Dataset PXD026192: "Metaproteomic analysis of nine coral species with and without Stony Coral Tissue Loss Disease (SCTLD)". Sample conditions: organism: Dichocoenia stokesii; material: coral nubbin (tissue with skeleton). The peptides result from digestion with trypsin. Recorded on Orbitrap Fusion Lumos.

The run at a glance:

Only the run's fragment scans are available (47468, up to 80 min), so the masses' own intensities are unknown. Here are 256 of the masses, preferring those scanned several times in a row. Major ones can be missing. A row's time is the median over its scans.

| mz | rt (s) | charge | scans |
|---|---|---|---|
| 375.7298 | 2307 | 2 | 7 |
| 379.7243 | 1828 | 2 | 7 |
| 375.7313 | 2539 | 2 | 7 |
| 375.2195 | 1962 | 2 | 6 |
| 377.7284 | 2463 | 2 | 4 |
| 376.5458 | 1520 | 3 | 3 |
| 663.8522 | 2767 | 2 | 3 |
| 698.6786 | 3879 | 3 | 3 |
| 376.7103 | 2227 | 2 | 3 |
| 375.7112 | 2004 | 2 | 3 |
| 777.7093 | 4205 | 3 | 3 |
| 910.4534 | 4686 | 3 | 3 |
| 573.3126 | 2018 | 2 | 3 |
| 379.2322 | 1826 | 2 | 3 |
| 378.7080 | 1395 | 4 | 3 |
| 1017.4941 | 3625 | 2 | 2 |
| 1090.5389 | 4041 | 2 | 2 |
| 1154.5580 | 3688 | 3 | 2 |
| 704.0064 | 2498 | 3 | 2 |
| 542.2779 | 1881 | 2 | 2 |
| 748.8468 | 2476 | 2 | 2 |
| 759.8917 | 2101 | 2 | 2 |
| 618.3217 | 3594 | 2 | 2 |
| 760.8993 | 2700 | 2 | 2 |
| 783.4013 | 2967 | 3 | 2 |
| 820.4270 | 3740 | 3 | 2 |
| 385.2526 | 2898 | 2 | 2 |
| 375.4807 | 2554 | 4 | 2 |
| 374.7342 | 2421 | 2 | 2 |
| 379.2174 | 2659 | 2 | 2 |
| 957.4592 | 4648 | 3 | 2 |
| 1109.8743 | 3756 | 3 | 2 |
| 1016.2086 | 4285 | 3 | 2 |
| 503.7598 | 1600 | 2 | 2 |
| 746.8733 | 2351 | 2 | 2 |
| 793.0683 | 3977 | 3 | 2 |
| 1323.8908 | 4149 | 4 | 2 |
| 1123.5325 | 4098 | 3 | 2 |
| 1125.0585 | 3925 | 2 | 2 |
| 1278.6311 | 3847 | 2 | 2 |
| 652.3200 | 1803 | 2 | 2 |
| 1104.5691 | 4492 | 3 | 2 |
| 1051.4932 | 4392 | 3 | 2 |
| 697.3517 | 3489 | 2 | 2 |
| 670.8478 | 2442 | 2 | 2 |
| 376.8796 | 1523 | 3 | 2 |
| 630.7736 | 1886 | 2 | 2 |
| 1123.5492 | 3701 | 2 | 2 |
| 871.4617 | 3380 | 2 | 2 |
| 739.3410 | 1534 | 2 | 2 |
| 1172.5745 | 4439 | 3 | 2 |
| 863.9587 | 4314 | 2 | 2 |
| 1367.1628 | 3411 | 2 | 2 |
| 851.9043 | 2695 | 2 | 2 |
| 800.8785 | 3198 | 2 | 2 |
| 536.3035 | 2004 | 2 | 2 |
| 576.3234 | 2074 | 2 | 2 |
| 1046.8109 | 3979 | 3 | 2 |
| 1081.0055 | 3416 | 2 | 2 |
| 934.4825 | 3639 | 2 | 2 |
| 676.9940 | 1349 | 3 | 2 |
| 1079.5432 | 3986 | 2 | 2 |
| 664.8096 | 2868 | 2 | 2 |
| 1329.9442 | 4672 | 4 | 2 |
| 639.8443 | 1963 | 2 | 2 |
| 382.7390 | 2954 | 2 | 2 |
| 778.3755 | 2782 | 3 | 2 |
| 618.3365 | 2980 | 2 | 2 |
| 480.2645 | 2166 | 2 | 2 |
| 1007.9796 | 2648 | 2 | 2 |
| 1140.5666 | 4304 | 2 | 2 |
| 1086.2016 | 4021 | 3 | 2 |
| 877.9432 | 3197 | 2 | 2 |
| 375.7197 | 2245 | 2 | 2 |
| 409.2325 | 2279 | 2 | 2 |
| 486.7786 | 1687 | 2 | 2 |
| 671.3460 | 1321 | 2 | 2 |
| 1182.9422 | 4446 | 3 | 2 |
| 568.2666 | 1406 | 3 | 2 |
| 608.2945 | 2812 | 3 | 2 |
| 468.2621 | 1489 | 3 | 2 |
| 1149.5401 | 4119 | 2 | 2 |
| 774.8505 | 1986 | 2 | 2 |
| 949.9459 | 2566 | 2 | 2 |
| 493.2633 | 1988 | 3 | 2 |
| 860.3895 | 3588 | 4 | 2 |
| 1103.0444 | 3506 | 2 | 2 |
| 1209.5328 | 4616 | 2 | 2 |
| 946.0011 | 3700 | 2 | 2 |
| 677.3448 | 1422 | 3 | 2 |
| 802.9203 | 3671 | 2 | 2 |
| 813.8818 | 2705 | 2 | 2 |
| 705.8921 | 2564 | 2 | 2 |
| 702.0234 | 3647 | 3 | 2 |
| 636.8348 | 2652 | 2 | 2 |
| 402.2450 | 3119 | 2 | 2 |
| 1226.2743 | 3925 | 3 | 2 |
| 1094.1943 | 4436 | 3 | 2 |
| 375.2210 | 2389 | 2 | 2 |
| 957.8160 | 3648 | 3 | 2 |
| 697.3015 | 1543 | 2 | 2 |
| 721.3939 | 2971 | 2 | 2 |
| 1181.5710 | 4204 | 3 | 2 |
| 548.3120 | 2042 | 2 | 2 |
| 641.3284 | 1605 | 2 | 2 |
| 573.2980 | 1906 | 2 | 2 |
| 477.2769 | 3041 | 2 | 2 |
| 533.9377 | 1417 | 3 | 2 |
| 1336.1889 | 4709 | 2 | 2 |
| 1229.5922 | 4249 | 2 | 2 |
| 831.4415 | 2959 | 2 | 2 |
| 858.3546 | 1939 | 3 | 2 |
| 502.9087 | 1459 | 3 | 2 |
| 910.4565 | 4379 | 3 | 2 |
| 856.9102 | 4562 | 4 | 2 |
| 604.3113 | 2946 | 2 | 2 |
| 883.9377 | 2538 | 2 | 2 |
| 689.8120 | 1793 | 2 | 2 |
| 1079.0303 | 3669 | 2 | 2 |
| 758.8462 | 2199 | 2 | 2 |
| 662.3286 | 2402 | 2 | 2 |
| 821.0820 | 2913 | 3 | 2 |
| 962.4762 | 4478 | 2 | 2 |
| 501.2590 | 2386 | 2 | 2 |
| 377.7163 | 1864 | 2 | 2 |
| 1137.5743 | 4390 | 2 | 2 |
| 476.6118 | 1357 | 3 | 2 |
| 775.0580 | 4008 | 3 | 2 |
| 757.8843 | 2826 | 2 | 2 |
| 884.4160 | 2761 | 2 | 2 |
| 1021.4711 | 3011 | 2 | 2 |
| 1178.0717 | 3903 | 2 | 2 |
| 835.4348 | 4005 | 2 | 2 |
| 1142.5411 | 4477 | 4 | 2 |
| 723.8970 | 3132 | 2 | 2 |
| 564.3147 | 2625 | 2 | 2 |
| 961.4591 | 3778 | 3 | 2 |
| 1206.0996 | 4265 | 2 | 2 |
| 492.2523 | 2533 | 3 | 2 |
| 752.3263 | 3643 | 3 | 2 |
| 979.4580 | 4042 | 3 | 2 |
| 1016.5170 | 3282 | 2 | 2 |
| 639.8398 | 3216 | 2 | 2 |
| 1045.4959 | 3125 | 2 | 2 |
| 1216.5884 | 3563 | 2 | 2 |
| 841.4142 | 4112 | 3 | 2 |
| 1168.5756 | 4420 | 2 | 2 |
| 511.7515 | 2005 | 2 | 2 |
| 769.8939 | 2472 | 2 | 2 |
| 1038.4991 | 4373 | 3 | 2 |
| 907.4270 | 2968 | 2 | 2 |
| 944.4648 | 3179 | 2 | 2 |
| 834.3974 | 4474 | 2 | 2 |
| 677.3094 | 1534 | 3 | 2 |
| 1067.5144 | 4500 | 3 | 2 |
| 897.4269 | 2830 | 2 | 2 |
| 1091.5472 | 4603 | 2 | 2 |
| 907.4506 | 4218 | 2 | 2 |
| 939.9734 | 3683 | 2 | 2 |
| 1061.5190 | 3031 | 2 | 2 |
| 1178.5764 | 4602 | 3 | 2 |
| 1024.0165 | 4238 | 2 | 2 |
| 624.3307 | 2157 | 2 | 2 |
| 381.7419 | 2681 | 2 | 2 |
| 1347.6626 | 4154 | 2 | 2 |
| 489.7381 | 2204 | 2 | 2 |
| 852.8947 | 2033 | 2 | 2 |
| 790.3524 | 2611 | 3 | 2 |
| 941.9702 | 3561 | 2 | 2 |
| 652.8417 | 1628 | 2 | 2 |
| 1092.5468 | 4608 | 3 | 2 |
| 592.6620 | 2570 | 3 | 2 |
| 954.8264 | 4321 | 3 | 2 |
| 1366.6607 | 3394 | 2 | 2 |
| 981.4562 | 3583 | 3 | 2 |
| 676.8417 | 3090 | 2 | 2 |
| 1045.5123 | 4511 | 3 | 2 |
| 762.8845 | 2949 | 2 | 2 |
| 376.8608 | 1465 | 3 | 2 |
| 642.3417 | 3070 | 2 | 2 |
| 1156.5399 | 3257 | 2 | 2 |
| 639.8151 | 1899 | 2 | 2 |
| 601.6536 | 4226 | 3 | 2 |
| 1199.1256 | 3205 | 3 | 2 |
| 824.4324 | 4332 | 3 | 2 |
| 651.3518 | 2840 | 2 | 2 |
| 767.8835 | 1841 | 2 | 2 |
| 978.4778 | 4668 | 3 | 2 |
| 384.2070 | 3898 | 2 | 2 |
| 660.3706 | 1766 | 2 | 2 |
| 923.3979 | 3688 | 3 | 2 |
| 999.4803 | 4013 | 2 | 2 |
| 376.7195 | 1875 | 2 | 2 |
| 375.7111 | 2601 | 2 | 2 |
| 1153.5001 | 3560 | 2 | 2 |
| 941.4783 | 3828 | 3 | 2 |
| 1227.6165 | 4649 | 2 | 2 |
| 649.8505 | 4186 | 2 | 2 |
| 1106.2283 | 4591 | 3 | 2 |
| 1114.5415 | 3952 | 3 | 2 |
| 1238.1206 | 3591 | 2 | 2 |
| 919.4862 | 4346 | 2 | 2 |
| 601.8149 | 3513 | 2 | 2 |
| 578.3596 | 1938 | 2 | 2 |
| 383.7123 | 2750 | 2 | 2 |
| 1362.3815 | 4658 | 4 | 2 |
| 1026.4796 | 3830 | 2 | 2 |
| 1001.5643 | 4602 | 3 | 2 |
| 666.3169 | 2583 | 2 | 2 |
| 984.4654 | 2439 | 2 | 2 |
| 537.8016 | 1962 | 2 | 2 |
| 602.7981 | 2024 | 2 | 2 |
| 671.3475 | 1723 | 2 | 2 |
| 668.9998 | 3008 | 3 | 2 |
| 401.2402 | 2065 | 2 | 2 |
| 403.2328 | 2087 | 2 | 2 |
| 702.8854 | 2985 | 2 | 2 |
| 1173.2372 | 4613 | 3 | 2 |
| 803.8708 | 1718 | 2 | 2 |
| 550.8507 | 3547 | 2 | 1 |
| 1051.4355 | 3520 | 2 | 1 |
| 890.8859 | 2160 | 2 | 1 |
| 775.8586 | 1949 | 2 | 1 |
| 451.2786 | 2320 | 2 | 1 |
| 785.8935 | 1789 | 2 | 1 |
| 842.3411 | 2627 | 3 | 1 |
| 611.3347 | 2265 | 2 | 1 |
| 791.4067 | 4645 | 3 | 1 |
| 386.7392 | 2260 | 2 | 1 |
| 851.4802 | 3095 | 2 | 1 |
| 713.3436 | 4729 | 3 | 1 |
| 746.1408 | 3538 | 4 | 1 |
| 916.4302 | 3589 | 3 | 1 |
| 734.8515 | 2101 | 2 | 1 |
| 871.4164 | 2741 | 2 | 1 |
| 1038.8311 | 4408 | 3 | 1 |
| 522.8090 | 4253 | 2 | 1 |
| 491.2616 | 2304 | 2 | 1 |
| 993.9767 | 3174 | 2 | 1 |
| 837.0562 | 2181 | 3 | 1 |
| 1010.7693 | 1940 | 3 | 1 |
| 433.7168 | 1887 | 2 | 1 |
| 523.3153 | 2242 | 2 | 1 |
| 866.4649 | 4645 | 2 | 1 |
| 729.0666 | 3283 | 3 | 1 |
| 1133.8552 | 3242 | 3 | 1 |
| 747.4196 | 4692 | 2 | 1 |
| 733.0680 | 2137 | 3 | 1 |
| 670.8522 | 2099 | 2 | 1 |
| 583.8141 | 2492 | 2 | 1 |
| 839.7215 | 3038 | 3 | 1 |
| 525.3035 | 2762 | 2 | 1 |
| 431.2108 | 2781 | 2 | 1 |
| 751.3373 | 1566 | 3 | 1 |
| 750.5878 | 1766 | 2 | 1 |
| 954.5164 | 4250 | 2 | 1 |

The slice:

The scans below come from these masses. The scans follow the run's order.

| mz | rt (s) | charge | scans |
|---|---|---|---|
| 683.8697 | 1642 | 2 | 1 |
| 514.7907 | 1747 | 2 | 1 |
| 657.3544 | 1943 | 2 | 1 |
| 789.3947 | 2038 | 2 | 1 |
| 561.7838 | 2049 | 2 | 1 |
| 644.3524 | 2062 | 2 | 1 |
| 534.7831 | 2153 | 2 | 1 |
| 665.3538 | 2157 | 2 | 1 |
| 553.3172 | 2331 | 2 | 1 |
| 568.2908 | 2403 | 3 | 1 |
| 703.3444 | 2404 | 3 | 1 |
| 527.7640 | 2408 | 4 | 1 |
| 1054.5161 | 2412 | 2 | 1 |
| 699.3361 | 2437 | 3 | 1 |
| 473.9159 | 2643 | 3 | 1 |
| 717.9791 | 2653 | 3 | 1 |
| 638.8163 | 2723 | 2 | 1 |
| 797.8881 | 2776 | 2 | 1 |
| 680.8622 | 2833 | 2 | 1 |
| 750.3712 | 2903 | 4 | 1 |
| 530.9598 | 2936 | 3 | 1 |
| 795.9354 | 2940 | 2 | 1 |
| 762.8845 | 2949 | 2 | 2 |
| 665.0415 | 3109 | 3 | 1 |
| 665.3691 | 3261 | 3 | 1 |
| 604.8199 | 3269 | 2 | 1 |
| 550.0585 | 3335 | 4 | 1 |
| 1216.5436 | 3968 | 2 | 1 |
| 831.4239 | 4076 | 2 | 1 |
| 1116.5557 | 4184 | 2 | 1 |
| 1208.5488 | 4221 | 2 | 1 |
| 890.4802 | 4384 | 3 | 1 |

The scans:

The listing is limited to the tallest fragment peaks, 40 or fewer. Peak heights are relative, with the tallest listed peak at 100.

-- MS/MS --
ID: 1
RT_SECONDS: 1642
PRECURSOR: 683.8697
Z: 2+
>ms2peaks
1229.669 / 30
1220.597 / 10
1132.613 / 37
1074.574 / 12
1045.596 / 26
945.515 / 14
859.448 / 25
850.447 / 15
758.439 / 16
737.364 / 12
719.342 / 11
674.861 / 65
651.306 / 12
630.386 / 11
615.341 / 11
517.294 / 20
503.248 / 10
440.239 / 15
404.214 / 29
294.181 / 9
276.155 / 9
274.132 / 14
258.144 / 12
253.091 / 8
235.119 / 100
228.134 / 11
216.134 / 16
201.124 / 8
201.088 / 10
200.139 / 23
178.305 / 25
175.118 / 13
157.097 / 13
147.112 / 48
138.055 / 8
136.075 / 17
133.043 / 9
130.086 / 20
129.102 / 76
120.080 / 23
Marked peaks: y1-H2O (129.10); y1-NH3 (130.09); y1 (147.11); internal-VQ-CO (200.14); internal-AE (201.09); internal-TV (201.12); internal-VQ (228.13); b2 (235.12); y2-H2O (258.14); y2 (276.16); y4 (404.21); y5 (517.29); y12 2+ (615.34); y6 (630.39); precursor-H2O 2+ (674.86); b7-H2O (719.34); b7 (737.36); y7 (758.44); b8 (850.45); b9-H2O (945.52); y10 (1045.60); b11-NH3 (1074.57); y11 (1132.61); y12 (1229.67)
Candidates, best first:
#1 HPSSTVQILGAEK (99%)

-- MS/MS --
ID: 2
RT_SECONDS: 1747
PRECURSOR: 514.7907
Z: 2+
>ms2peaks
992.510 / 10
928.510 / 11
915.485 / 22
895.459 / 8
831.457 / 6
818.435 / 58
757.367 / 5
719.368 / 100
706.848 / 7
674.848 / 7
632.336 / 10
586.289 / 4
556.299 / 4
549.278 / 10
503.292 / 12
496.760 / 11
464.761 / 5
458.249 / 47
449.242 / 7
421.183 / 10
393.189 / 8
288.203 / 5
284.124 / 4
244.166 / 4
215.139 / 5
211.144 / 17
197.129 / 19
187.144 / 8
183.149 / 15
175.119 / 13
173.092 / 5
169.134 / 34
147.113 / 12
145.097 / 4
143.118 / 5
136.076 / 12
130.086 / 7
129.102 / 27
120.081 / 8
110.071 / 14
Marked peaks: internal-PV-CO (169.13); y1 (175.12); a2 (183.15); internal-PV (197.13); b2 (211.14); y2 (288.20); y8-H2O 2+ (449.24); y8 2+ (458.25); y4 (503.29); y5 (632.34); y6 (719.37); y7 (818.44); y8 (915.49)
Candidates, best first:
#1 LPVSESQIR (99%)

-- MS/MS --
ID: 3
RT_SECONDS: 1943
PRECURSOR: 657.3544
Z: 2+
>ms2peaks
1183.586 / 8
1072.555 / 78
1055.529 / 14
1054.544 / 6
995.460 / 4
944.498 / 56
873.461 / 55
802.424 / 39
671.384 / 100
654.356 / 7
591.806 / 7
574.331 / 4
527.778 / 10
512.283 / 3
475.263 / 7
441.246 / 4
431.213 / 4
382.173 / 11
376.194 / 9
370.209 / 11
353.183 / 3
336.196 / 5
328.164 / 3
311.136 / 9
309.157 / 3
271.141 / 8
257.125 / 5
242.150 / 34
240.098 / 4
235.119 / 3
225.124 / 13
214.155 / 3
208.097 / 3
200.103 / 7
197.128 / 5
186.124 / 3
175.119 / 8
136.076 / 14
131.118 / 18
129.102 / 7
Marked peaks: y1 (175.12); internal-PV (197.13); internal-QA (200.10); a2 (214.16); b2-NH3 (225.12); b2 (242.15); internal-QQ (257.13); internal-QAA (271.14); internal-QQA (328.16); y6 2+ (336.20); b3-NH3 (353.18); b3 (370.21); y3 (376.19); b4 (441.25); y4 (475.26); b5 (512.28); y10-H2O 2+ (527.78); y5 (574.33); y11-H2O 2+ (591.81); y6-NH3 (654.36); y6 (671.38); y7 (802.42); y8 (873.46); y9 (944.50); y10-H2O (1054.54); y10-NH3 (1055.53); y10 (1072.56); y11-NH3 (1183.59)
Candidates, best first:
#1 LQQAAMPVVSNR (99%)

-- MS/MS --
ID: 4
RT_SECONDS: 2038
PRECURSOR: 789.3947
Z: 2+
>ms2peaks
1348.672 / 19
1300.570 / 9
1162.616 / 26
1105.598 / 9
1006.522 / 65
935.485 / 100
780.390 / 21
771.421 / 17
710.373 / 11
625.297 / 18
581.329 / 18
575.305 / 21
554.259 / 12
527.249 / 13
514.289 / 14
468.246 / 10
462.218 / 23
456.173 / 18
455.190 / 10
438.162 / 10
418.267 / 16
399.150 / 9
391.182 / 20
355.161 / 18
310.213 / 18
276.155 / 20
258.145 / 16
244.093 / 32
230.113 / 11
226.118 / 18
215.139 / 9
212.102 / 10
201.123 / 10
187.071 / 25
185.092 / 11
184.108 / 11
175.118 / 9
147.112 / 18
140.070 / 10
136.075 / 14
Marked peaks: Y immonium (136.08); y1 (147.11); internal-GE (187.07); b2-H2O (212.10); internal-PQ (226.12); b2 (230.11); internal-GEG (244.09); internal-PQE (355.16); b4-NH3 (399.15); y4 (418.27); b5-H2O (455.19); b5-NH3 (456.17); y8 2+ (468.25); b6-H2O (554.26); y5 (581.33); b7-H2O (625.30); y6 (710.37); precursor-H2O 2+ (780.39); y8 (935.49); y9 (1006.52); y10 (1105.60); y11 (1162.62); b13-H2O (1300.57); y13 (1348.67)
Candidates, best first:
#1 QTGEGVAPQEYTGIK (99%)

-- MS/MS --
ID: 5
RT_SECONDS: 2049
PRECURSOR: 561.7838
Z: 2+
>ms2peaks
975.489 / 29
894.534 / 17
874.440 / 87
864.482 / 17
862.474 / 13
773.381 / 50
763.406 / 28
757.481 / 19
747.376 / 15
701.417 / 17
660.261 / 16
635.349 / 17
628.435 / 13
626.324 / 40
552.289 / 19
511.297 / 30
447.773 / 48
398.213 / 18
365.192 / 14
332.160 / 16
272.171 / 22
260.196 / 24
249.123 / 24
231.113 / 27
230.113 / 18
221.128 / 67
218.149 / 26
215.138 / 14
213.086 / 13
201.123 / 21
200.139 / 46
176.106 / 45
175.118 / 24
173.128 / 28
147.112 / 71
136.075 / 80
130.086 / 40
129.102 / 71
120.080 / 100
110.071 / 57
Marked peaks: H immonium (110.07); F immonium (120.08); y1-H2O (129.10); y1-NH3 (130.09); y1 (147.11); a2 (221.13); b2-H2O (231.11); b2 (249.12); b3-H2O (332.16); internal-LGGH (365.19); y4 (398.21); y5 (511.30); y6 (626.32); y8 (874.44); y9 (975.49)
Candidates, best first:
#1 FTTFDLGGHK (99%)

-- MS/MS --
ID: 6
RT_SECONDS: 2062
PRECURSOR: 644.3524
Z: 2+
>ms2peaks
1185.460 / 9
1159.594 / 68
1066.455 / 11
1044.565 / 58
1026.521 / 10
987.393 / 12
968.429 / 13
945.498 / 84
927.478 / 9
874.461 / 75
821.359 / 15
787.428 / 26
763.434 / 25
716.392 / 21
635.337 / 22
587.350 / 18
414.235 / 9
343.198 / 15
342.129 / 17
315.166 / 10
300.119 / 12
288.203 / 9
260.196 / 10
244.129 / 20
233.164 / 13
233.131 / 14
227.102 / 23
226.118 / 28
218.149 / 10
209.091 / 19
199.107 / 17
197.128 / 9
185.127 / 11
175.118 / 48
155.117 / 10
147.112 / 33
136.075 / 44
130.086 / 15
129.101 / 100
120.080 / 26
Marked peaks: y1 (175.12); internal-AL (185.13); b2-H2O (226.12); b2-NH3 (227.10); b2 (244.13); b3 (343.20); b4 (414.24); y5 (587.35); precursor-H2O 2+ (635.34); y6 (716.39); y7 (787.43); y8 (874.46); y9 (945.50); y10 (1044.57); y11 (1159.59)
Candidates, best first:
#1 KDVASAEALLDR (99%)

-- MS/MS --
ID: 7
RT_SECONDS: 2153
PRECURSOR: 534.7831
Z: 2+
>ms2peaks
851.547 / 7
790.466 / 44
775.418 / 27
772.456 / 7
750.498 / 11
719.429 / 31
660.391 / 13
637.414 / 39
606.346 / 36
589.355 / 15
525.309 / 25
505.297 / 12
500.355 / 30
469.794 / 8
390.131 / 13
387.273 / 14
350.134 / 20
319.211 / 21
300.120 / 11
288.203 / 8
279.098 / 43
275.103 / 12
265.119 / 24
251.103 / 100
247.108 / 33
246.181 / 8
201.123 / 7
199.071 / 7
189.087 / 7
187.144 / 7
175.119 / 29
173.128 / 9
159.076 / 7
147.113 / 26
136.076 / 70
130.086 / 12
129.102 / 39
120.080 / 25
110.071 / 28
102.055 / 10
Marked peaks: y1-H2O (129.10); y1-NH3 (130.09); Y immonium (136.08); y1 (147.11); internal-GT (159.08); internal-TS (189.09); a2 (251.10); b2 (279.10); b3 (350.13); y5 (505.30); y6 (606.35); y7 (719.43); y8-H2O (772.46); y8 (790.47)
Candidates, best first:
#1 DYALTSGTIK (99%)

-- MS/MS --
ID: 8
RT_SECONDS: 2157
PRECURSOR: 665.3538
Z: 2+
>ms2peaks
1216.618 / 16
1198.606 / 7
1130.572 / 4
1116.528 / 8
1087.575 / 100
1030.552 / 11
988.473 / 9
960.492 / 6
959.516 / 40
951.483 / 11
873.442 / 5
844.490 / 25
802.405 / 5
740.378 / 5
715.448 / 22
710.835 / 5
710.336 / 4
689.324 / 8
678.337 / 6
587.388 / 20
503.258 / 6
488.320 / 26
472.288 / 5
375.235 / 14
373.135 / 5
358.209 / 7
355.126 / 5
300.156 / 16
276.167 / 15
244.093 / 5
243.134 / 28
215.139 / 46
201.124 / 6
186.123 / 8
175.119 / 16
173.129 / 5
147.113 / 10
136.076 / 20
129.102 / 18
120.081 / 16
Marked peaks: internal-VT-CO (173.13); y1 (175.12); internal-VT (201.12); a2 (215.14); b2 (243.13); internal-GAN(+0.98) (244.09); y2 (276.17); b3 (300.16); internal-N(+0.98)EQ-H2O (355.13); y3-NH3 (358.21); internal-N(+0.98)EQ (373.14); y3 (375.24); y4 (488.32); y5 (587.39); y6 (715.45); y7 (844.49); y8 (959.52); y9 (1030.55); y10 (1087.58); y11-H2O (1198.61); y11 (1216.62)
Candidates, best first:
#1 LEGAN(+0.98)EQVLVTR (99%)

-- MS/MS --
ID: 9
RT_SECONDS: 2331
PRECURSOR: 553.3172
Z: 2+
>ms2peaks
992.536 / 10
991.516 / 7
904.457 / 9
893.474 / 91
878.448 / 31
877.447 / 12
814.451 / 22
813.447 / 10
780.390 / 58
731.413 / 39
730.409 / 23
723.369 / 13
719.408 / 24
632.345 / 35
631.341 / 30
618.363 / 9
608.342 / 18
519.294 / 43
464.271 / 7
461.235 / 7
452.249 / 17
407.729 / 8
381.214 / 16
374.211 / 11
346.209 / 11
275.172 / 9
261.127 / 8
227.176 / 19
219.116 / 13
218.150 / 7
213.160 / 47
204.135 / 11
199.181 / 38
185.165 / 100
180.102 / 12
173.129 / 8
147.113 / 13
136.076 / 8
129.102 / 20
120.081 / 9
Marked peaks: y1-H2O (129.10); Y immonium (136.08); y1 (147.11); a2 (185.17); b2 (213.16); y2 (218.15); y3 (381.21); y4 (452.25); y6 (608.34); y7 (723.37); y8 (780.39); y9 (893.47); y10 (992.54)
Candidates, best first:
#1 LVLGDGVAYAK (99%)

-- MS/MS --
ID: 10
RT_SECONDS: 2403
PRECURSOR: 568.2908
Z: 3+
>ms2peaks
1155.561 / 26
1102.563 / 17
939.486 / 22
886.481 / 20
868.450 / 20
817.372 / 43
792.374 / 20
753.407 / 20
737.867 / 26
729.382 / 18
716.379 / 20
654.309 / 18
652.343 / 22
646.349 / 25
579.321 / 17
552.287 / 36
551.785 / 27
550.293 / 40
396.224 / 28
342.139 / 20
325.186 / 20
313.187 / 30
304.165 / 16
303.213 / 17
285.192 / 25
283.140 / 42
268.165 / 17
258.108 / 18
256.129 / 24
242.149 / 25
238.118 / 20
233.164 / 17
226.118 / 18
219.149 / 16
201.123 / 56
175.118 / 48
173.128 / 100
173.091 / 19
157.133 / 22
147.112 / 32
Marked peaks: y1 (147.11); a2 (173.13); b2 (201.12); internal-ADA (258.11); y8 (868.45); y9 (939.49); y11 (1155.56)
Candidates, best first:
#1 TVAIYSEADAN(+0.98)ALHVK (55%)
#2 other (45%)

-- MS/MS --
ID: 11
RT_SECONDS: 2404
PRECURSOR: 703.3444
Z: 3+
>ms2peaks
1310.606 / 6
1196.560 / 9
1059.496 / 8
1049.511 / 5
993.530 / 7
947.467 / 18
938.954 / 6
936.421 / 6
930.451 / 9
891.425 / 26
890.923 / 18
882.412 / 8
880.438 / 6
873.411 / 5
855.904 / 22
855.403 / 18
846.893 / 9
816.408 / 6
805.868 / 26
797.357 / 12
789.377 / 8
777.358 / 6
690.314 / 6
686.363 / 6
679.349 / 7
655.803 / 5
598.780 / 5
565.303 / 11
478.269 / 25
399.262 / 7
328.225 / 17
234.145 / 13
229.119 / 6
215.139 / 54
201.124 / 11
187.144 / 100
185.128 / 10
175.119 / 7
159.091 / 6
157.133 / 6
Marked peaks: internal-LA-CO (157.13); W immonium (159.09); internal-LA (185.13); a2 (187.14); b2 (215.14); y2 (234.15); b3 (328.23); b4 (399.26); y4 (478.27); y5 (565.30); y10 2+ (598.78); y11 2+ (655.80); y6 (679.35); y13 2+ (777.36); y14-NH3 2+ (797.36); y14 2+ (805.87); y7 (816.41); y15-NH3 2+ (846.89); y15 2+ (855.40); b16-NH3 2+ (855.90); y16-NH3 2+ (882.41); y16 2+ (890.92); y16 2+ iso1 (891.43); y8 (930.45); y17-NH3 2+ (938.95); y17 2+ (947.47); y9 (1059.50); y10 (1196.56); y11 (1310.61)
Candidates, best first:
#1 TLLAVGGWNHENHNSPFSK (90%)

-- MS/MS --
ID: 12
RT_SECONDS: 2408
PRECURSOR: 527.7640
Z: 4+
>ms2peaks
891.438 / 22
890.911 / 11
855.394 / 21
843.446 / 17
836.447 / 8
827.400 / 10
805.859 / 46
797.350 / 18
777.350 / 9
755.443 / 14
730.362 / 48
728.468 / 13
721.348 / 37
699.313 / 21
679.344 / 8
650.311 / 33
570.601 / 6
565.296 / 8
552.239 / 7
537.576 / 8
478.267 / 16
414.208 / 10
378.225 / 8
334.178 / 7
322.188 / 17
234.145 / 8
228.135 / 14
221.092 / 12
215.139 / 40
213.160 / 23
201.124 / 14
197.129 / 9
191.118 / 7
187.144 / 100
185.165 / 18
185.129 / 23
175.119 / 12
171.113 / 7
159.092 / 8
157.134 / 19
The same neutral mass as scan 11, in a different charge state and at about the same time. Recurring here: scan 11's y2, y4, y5, y6, y13 2+, y14 2+, y15 2+ and y16 2+.
Marked peaks: internal-LA-CO (157.13); W immonium (159.09); internal-AV (171.11); internal-LA (185.13); a2 (187.14); b2-H2O (197.13); b2 (215.14); internal-AVG (228.14); y2 (234.15); y4 (478.27); y14 3+ (537.58); y5 (565.30); y15 3+ (570.60); y6 (679.34); y13 2+ (777.35); y14-NH3 2+ (797.35); y14 2+ (805.86); y15 2+ (855.39); y16 2+ (890.91)
Candidates, best first:
#1 TLLAVGGWNHENHNSPFSK (99%)

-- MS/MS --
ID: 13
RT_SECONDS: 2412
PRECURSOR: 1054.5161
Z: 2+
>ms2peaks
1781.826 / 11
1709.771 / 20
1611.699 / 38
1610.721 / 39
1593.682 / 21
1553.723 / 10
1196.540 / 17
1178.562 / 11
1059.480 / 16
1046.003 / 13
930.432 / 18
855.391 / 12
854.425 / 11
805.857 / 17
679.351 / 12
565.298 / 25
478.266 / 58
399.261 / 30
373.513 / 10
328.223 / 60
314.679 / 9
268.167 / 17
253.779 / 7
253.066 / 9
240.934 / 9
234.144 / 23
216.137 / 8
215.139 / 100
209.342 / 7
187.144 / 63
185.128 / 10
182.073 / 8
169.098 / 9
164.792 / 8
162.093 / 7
The same neutral mass as scan 11, at another charge and at about the same time. Recurring here: scan 11's y2, y4, y5, y8, y9, y10, y14 2+ and y15 2+.
Marked peaks: internal-LA (185.13); a2 (187.14); b2 (215.14); y2-H2O (216.14); y2 (234.14); b3 (328.22); b4 (399.26); y4 (478.27); y5 (565.30); y14 2+ (805.86); y15 2+ (855.39); y8 (930.43); precursor-NH3 2+ (1046.00); y9 (1059.48); y10 (1196.54); y14-NH3 (1593.68); y14 (1610.72); y15 (1709.77)
Candidates, best first:
#1 TLLAVGGWNHENHNSPFSK (99%)

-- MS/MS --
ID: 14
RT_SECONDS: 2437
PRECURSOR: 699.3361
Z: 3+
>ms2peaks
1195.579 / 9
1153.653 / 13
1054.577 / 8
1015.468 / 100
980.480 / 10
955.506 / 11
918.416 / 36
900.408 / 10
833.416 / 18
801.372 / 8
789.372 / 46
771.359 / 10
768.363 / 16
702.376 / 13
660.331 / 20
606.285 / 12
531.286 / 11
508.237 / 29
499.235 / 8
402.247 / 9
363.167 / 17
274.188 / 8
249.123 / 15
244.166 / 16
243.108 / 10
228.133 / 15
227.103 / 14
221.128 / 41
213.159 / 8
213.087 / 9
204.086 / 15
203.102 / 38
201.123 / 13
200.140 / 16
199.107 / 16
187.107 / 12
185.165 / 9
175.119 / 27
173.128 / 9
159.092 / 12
Marked peaks: y1 (175.12); internal-TP (199.11); internal-NI-CO (200.14); a2 (221.13); internal-PE (227.10); internal-NI (228.13); b2 (249.12); y2 (274.19); b3 (363.17); y3 (402.25); y8-H2O 2+ (499.24); y8 2+ (508.24); y4 (531.29); y5 (660.33); y6-H2O (771.36); y6 (789.37); b7 (833.42); y7-H2O (900.41); y7 (918.42); b8 (980.48); y8 (1015.47)
Candidates, best first:
#1 TFNIKNDFTPEEEEQVR (99%)

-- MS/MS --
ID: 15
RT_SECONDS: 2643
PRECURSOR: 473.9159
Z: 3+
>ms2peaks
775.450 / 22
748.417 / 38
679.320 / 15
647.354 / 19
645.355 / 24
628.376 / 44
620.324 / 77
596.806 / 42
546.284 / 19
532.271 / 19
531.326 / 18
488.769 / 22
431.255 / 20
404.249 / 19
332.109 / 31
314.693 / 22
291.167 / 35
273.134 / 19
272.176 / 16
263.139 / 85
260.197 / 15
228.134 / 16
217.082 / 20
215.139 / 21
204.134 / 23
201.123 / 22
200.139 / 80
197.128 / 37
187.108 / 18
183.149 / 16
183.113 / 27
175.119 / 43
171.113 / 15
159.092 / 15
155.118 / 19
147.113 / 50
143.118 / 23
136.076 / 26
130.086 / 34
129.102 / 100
Marked peaks: y1-H2O (129.10); y1-NH3 (130.09); y1 (147.11); internal-LS-H2O (183.11); y2-NH3 (187.11); internal-LT-H2O (197.13); a2 (200.14); internal-LS (201.12); y2 (204.13); internal-LT (215.14); internal-TD (217.08); b2 (228.13); y3 (291.17); internal-TDD (332.11); y4 (404.25); y8 2+ (431.26); y9 2+ (488.77); y10 2+ (546.28); y11 2+ (596.81); y6 (620.32); y7 (748.42)
Candidates, best first:
#1 NLTDDLKSELSGK (99%)

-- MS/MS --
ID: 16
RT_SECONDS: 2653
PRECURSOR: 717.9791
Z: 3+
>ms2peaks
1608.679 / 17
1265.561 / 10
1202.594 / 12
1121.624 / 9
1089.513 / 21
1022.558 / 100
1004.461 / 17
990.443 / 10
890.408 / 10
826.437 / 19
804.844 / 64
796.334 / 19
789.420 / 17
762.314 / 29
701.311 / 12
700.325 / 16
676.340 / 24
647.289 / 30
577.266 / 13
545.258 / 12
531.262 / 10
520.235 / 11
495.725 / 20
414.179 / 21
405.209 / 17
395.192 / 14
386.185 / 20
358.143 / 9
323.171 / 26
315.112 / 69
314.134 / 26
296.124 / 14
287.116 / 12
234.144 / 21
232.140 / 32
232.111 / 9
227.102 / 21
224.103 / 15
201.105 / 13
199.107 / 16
Marked peaks: a2 (201.11); y2 (232.14); internal-PES-H2O (296.12); internal-PES (314.13); b3 (358.14); y5 (647.29); y6 (762.31); y13-NH3 2+ (796.33); y13 2+ (804.84); y7 (890.41); y10 (1265.56); y13 (1608.68)
Candidates, best first:
#1 MPESVPMDNFNKDWNDGR (90%)

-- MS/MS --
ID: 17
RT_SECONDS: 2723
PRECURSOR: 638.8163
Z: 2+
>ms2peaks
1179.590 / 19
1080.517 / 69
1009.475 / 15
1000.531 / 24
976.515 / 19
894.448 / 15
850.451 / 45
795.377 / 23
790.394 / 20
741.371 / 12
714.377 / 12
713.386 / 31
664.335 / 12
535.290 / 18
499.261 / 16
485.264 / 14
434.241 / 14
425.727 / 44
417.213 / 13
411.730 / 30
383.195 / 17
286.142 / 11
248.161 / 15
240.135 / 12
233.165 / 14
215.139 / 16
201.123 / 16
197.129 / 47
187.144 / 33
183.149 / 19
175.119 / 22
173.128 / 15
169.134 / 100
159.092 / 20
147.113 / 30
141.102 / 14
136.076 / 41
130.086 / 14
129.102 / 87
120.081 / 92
Marked peaks: y1-H2O (129.10); y1-NH3 (130.09); y1 (147.11); W immonium (159.09); a2 (169.13); b2 (197.13); y2 (248.16); internal-VAD (286.14); b4 (383.20); y3-NH3 (417.21); y3 (434.24); y4 (535.29); y5 (664.34); y6 (795.38); y7 (894.45); y8 (1009.48); y9 (1080.52); y10 (1179.59)
Candidates, best first:
#1 PVADVMETWTK (99%)

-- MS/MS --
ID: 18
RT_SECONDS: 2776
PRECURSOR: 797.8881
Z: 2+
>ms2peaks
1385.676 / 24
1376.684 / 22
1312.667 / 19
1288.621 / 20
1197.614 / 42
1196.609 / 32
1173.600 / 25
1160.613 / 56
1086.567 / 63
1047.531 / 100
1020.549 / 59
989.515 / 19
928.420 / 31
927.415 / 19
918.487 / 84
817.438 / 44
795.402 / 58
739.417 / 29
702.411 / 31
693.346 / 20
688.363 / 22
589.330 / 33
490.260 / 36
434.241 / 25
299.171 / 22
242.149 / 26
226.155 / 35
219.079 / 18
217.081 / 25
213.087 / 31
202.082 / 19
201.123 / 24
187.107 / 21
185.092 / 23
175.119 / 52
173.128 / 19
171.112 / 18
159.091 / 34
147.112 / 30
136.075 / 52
Marked peaks: y1 (175.12); b2 (219.08); y4 (490.26); y5 (589.33); y6 (702.41); y7 (817.44); y8 (918.49); y9 (1047.53); y10 (1160.61); y12 (1376.68)
Candidates, best first:
#1 MSSELETN(+0.98)IVSVER (99%)

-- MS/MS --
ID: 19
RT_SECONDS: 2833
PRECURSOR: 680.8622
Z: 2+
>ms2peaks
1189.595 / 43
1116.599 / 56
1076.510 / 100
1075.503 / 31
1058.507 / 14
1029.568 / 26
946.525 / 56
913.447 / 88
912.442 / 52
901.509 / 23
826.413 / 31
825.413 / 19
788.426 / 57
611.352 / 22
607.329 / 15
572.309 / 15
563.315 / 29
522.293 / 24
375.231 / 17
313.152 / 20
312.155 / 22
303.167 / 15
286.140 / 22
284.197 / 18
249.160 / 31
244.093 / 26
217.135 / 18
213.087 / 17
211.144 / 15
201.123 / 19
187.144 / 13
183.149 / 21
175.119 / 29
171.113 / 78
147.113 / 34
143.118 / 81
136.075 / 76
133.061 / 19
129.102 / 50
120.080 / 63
Marked peaks: F immonium (120.08); y1 (175.12); a2 (217.14); internal-PSGA (313.15); y3 (375.23); y12 2+ (607.33); y7 (788.43); y8 (901.51); y10 (1029.57); y11 (1116.60)
Candidates, best first:
#1 FPSGAIGQIDLSR (99%)

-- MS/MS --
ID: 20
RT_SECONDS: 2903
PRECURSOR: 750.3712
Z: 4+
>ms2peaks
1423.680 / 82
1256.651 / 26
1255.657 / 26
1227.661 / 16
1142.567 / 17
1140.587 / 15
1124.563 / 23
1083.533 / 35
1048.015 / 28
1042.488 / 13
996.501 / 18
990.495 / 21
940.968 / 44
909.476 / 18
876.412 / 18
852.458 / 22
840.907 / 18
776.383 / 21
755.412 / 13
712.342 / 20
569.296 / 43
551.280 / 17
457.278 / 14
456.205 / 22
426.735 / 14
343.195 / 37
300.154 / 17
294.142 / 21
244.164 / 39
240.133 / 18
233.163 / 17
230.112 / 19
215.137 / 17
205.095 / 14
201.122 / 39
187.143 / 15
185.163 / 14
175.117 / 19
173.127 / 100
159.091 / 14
Marked peaks: a2 (173.13); y1 (175.12); b2 (201.12); internal-FG (205.10); internal-DAL (300.15); y8 2+ (426.74); y14 2+ (712.34); y7 (755.41); y15 2+ (776.38); y16 2+ (840.91); y8 (852.46); y9 (909.48); y18 2+ (940.97); y19 2+ (990.50); y10 (996.50); y20 2+ (1048.02); y21 2+ (1083.53); y11 (1124.56); y14 (1423.68)
Candidates, best first:
#1 SIFGEDALAN(+0.98)VSIEKPSDQSGPSVTGHVR (90%)

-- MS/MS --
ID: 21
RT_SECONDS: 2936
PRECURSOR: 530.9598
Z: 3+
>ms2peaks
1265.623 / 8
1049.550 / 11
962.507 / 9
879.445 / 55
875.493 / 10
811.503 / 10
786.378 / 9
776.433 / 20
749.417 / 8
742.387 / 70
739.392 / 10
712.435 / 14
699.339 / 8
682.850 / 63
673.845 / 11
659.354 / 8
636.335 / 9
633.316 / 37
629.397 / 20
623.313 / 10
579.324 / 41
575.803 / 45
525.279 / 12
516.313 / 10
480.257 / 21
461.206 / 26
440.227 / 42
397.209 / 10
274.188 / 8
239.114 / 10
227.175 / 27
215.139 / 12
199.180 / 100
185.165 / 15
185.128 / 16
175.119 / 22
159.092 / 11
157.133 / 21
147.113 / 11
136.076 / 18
Marked peaks: no assignments
Candidates, best first: unidentified

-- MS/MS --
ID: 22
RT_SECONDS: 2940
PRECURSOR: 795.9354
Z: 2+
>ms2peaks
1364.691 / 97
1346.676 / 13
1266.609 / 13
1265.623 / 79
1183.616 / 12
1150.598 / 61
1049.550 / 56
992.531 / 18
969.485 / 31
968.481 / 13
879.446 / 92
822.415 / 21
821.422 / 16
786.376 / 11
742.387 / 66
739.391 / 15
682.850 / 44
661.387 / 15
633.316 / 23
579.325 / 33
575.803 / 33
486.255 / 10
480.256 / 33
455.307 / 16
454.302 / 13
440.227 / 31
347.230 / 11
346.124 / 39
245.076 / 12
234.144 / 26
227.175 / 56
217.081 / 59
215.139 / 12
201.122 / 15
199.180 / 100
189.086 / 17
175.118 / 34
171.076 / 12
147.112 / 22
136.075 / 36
Marked peaks: no assignments
Candidates, best first: none found

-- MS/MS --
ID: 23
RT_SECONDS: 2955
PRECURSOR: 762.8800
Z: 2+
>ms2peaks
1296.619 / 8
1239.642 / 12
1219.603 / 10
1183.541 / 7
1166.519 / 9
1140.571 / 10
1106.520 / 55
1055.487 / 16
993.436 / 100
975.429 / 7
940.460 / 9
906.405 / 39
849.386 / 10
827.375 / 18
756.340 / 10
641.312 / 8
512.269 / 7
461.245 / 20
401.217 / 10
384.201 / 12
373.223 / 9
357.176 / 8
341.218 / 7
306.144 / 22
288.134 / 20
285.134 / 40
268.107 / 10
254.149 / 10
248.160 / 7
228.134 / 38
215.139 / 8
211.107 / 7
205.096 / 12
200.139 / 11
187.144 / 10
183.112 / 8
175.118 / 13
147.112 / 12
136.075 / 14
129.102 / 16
Marked peaks: y1 (175.12); internal-TL-CO (187.14); b2 (205.10); internal-TL (215.14); b3-H2O (288.13); b3 (306.14); b4-H2O (401.22); y4 (461.25); y7 (849.39); y8 (906.41); y9-H2O (975.43); y9 (993.44); y10 (1106.52); y11 (1219.60)
Candidates, best first:
#1 FGTLLSGSWDNTAR (99%)

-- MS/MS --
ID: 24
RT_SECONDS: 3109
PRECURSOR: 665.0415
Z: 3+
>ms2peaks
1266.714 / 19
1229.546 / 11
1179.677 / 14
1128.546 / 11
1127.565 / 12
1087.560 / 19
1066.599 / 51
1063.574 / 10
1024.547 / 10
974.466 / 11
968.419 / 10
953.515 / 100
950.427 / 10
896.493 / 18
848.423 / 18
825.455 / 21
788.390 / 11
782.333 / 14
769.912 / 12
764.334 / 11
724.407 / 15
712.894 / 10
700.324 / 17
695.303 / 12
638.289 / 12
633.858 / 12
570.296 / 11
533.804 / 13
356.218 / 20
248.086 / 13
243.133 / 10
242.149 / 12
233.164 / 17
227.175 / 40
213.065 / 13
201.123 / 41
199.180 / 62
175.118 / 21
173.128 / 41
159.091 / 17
Marked peaks: internal-SL-CO (173.13); y1 (175.12); a2 (199.18); internal-SL (201.12); b2 (227.18); internal-LGA (242.15); internal-LE (243.13); b3 (356.22); y10 2+ (533.80); y12 2+ (633.86); y14 2+ (712.89); y6 (724.41); y15 2+ (769.91); y7 (825.46); y8 (896.49); y9 (953.52); y10 (1066.60); y11 (1179.68); y12 (1266.71)
Candidates, best first:
#1 LLEVNGTSLLGATHLEAVR (99%)

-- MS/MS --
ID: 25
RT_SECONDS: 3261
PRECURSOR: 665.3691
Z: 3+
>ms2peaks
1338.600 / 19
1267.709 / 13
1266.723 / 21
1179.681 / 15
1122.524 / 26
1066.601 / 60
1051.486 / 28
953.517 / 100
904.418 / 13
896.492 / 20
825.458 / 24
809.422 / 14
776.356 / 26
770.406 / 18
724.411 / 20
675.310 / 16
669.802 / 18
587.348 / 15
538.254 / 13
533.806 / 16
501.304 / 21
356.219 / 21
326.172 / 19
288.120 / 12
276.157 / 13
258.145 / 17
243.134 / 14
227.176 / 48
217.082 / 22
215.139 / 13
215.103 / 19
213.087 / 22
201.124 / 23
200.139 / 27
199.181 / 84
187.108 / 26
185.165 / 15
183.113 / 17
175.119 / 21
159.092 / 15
Against scan 24, this peptide measures about 0.98 Da heavier. Recurring here: that scan's y6, y7, y8, y9, y10, y10 2+, y11 and y12. Shifted by that mass, divided by the ion's charge: scan 24's y15 2+ to 770.41.
Marked peaks: y1 (175.12); internal-SL-H2O (183.11); internal-VN(+0.98)-CO (187.11); a2 (199.18); internal-SL (201.12); internal-VN(+0.98) (215.10); internal-LE-CO (215.14); b2 (227.18); internal-LE (243.13); b3 (356.22); y10 2+ (533.81); y5 (587.35); y6 (724.41); y15 2+ (770.41); y7 (825.46); y8 (896.49); y9 (953.52); y10 (1066.60); y11 (1179.68); y12 (1266.72)
Candidates, best first:
#1 LLEVN(+0.98)GTSLLGATHLEAVR (95%)

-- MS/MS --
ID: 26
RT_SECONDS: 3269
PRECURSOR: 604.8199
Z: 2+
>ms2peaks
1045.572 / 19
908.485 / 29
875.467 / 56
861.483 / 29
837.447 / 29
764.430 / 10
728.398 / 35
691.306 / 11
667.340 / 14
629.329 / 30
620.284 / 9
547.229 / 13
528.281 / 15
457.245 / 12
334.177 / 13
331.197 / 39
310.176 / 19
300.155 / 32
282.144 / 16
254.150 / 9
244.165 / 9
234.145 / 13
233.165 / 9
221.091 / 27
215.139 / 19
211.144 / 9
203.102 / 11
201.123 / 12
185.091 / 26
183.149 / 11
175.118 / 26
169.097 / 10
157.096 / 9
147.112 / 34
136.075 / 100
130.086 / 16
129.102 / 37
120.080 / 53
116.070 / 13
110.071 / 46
Marked peaks: F immonium (120.08); y1-H2O (129.10); y1-NH3 (130.09); Y immonium (136.08); y1 (147.11); internal-VT (201.12); b2 (221.09); y2 (310.18); b3 (334.18); y3 (457.25); y4 (528.28); y5 (629.33); y6 (728.40); y7 (875.47); y9 (1045.57)
Candidates, best first:
#1 YGIFVTAFYK (99%)

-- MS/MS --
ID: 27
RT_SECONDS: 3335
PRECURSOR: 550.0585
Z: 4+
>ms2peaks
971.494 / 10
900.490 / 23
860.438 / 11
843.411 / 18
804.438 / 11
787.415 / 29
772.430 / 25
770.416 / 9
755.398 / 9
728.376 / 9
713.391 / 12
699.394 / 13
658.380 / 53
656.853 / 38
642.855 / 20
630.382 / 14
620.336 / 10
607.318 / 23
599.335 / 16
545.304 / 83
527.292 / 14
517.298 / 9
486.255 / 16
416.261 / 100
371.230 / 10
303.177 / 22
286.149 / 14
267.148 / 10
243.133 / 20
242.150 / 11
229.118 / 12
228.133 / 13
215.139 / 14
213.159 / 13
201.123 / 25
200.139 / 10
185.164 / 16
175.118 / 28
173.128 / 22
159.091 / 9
Marked peaks: y1 (175.12); internal-VL-CO (185.16); internal-LN-CO (200.14); internal-DL-CO (201.12); internal-VL (213.16); internal-IE-CO (215.14); internal-LN (228.13); internal-DL (229.12); internal-LQ (242.15); internal-IE (243.13); y2-NH3 (286.15); y2 (303.18); b3 (371.23); y3 (416.26); b4 (486.26); y4-H2O (527.29); y4 (545.30); b5 (599.34); b10 2+ (607.32); b11 2+ (656.85); y5 (658.38); b12 2+ (713.39); b6 (728.38); y6-NH3 (755.40); b13 2+ (770.42); y6 (772.43); b7 (843.41); b8 (971.49)
Candidates, best first:
#1 KIEDLEDKIEVLNLELQR (99%)

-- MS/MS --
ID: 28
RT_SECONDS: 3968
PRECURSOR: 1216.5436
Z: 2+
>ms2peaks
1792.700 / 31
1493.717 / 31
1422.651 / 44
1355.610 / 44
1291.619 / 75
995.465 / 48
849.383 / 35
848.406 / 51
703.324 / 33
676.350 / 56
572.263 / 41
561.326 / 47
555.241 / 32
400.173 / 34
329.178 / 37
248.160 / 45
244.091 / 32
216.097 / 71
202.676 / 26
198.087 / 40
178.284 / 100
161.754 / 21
Marked peaks: b2-H2O (198.09); b2 (216.10); internal-QD (244.09); y2 (248.16); b3 (329.18); b5-NH3 (555.24); y5 (561.33); b5 (572.26); y6 (676.35); y8 (848.41); y9 (995.47); y13-CH4SO (1291.62); y13 (1355.61); y14-CH4SO (1422.65)
Candidates, best first:
#1 NTLQDMATAMGGM(+15.99)VFGDDALETK (90%)

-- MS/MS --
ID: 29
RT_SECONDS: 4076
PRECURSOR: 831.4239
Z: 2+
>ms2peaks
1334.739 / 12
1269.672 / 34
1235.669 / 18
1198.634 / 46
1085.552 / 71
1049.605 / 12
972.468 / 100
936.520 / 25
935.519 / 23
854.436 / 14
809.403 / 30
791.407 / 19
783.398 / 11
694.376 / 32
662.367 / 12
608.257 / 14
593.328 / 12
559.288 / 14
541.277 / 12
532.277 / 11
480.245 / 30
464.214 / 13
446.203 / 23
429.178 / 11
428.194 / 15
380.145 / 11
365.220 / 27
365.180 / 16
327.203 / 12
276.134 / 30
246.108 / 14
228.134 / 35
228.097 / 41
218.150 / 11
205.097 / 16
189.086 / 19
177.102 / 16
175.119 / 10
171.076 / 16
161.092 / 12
Marked peaks: no assignments
Candidates, best first: unidentified

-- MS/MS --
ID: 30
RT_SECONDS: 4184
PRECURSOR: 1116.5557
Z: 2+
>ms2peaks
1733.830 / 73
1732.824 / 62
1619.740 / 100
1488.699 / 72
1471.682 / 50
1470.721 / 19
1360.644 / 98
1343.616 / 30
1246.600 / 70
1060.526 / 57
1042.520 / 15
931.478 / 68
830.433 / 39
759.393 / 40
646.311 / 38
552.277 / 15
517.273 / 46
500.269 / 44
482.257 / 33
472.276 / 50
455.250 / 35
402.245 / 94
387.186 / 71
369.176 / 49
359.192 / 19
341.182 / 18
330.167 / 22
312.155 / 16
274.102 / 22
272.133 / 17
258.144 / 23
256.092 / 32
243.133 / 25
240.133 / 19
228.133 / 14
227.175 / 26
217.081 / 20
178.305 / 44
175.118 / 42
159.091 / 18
Marked peaks: W immonium (159.09); y1 (175.12); internal-SE (217.08); internal-IL (227.18); internal-LN (228.13); b3-H2O (240.13); internal-EI (243.13); internal-GSE-H2O (256.09); b3 (258.14); y2-NH3 (272.13); internal-GSE (274.10); internal-SEI-H2O (312.16); internal-SEI (330.17); a4 (359.19); b4-H2O (369.18); b4 (387.19); y3 (402.25); a5 (472.28); b5-H2O (482.26); b5 (500.27); y4 (517.27); y5 (646.31); y6 (759.39); y7 (830.43); y8 (931.48); y9-H2O (1042.52); y9 (1060.53); y10 (1246.60); y11-NH3 (1343.62); y11 (1360.64); y12-NH3 (1471.68); y12 (1488.70); y13 (1619.74); y14 (1732.82); y14 iso1 (1733.83)
Candidates, best first:
#1 LGSEILMQNWETALEDLNR (99%)

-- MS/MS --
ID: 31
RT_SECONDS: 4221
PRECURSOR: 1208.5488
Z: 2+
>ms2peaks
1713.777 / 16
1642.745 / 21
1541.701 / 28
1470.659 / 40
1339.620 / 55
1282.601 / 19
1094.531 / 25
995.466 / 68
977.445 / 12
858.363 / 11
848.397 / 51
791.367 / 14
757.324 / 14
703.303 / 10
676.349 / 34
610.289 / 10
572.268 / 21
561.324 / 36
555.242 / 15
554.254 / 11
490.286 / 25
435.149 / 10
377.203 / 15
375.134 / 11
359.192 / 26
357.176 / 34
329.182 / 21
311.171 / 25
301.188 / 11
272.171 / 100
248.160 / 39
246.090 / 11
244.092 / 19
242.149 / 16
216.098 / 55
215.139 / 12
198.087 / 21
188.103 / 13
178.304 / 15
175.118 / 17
Relative to scan 28, this peptide measures about 15.99 Da lighter. The peaks in common include that scan's b2, b3, b5, y2, y5, y6, y8 and y9. Moved by the same mass: that scan's y13 to 1339.62.
Marked peaks: a2 (188.10); b2-H2O (198.09); internal-TL (215.14); b2 (216.10); internal-LQ (242.15); internal-QD (244.09); internal-MGG (246.09); y2 (248.16); a3 (301.19); b3-H2O (311.17); b3 (329.18); internal-LQD (357.18); y3-H2O (359.19); internal-QDM (375.13); y3 (377.20); internal-FGDD (435.15); y4 (490.29); b5-H2O (554.25); b5-NH3 (555.24); y5 (561.32); b5 (572.27); y6 (676.35); b6 (703.30); b7-NH3 (757.32); y8 (848.40); b8-NH3 (858.36); y9 (995.47); y10 (1094.53); y12 (1282.60); y13 (1339.62); y14 (1470.66); y15 (1541.70); y16 (1642.75); y17 (1713.78)
Candidates, best first:
#1 NTLQDMATAMGGMVFGDDALETK (99%)

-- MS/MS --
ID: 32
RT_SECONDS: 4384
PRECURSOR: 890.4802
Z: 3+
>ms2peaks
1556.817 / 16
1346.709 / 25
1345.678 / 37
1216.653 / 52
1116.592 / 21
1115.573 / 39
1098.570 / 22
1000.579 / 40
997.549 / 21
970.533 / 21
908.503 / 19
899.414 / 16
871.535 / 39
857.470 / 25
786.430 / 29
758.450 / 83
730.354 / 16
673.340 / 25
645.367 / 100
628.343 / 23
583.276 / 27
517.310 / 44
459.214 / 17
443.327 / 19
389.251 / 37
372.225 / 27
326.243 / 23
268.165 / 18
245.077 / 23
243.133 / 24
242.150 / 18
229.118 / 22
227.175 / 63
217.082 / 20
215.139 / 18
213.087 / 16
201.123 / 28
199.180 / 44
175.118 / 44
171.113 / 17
Marked peaks: internal-AV (171.11); y1 (175.12); a2 (199.18); internal-LD-CO (201.12); internal-TI (215.14); internal-TD (217.08); b2 (227.18); internal-LD (229.12); internal-IQ (242.15); internal-LE (243.13); internal-DE (245.08); b3 (326.24); y3-NH3 (372.23); y3 (389.25); y4 (517.31); y5-NH3 (628.34); y5 (645.37); y6 (758.45); y7 (871.54); b9-H2O (908.50); b10 (997.55); y8 (1000.58); y9-NH3 (1098.57); y10 (1216.65)
Candidates, best first:
#1 ILVLDEATAAVDLETDELIQQTIR (99%)

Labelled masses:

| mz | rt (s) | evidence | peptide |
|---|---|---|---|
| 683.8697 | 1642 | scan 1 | HPSSTVQILGAEK |
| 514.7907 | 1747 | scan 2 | LPVSESQIR |
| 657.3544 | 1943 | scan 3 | LQQAAMPVVSNR |
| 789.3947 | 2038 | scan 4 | QTGEGVAPQEYTGIK |
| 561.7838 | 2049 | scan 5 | FTTFDLGGHK |
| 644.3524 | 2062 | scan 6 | KDVASAEALLDR |
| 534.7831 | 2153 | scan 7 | DYALTSGTIK |
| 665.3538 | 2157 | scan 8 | LEGAN(+0.98)EQVLVTR |
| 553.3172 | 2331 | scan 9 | LVLGDGVAYAK |
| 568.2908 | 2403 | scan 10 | TVAIYSEADAN(+0.98)ALHVK (uncertain) |
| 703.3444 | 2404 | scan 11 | TLLAVGGWNHENHNSPFSK |
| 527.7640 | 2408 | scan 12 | TLLAVGGWNHENHNSPFSK |
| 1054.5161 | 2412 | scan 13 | TLLAVGGWNHENHNSPFSK |
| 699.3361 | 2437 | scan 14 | TFNIKNDFTPEEEEQVR |
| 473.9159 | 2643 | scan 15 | NLTDDLKSELSGK |
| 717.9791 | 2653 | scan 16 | MPESVPMDNFNKDWNDGR |
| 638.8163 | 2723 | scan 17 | PVADVMETWTK |
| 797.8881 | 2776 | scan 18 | MSSELETN(+0.98)IVSVER |
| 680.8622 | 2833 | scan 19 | FPSGAIGQIDLSR |
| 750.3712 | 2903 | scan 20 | SIFGEDALAN(+0.98)VSIEKPSDQSGPSVTGHVR |
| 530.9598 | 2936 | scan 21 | unknown |
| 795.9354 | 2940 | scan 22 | unknown |
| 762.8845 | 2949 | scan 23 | FGTLLSGSWDNTAR |
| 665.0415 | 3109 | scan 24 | LLEVNGTSLLGATHLEAVR |
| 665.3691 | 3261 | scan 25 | LLEVN(+0.98)GTSLLGATHLEAVR |
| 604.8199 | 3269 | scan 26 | YGIFVTAFYK |
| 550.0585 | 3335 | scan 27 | KIEDLEDKIEVLNLELQR |
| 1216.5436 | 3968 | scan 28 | NTLQDMATAMGGM(+15.99)VFGDDALETK |
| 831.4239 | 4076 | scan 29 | unknown |
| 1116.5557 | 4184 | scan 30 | LGSEILMQNWETALEDLNR |
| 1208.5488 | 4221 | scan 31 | NTLQDMATAMGGMVFGDDALETK |
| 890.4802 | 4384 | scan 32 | ILVLDEATAAVDLETDELIQQTIR |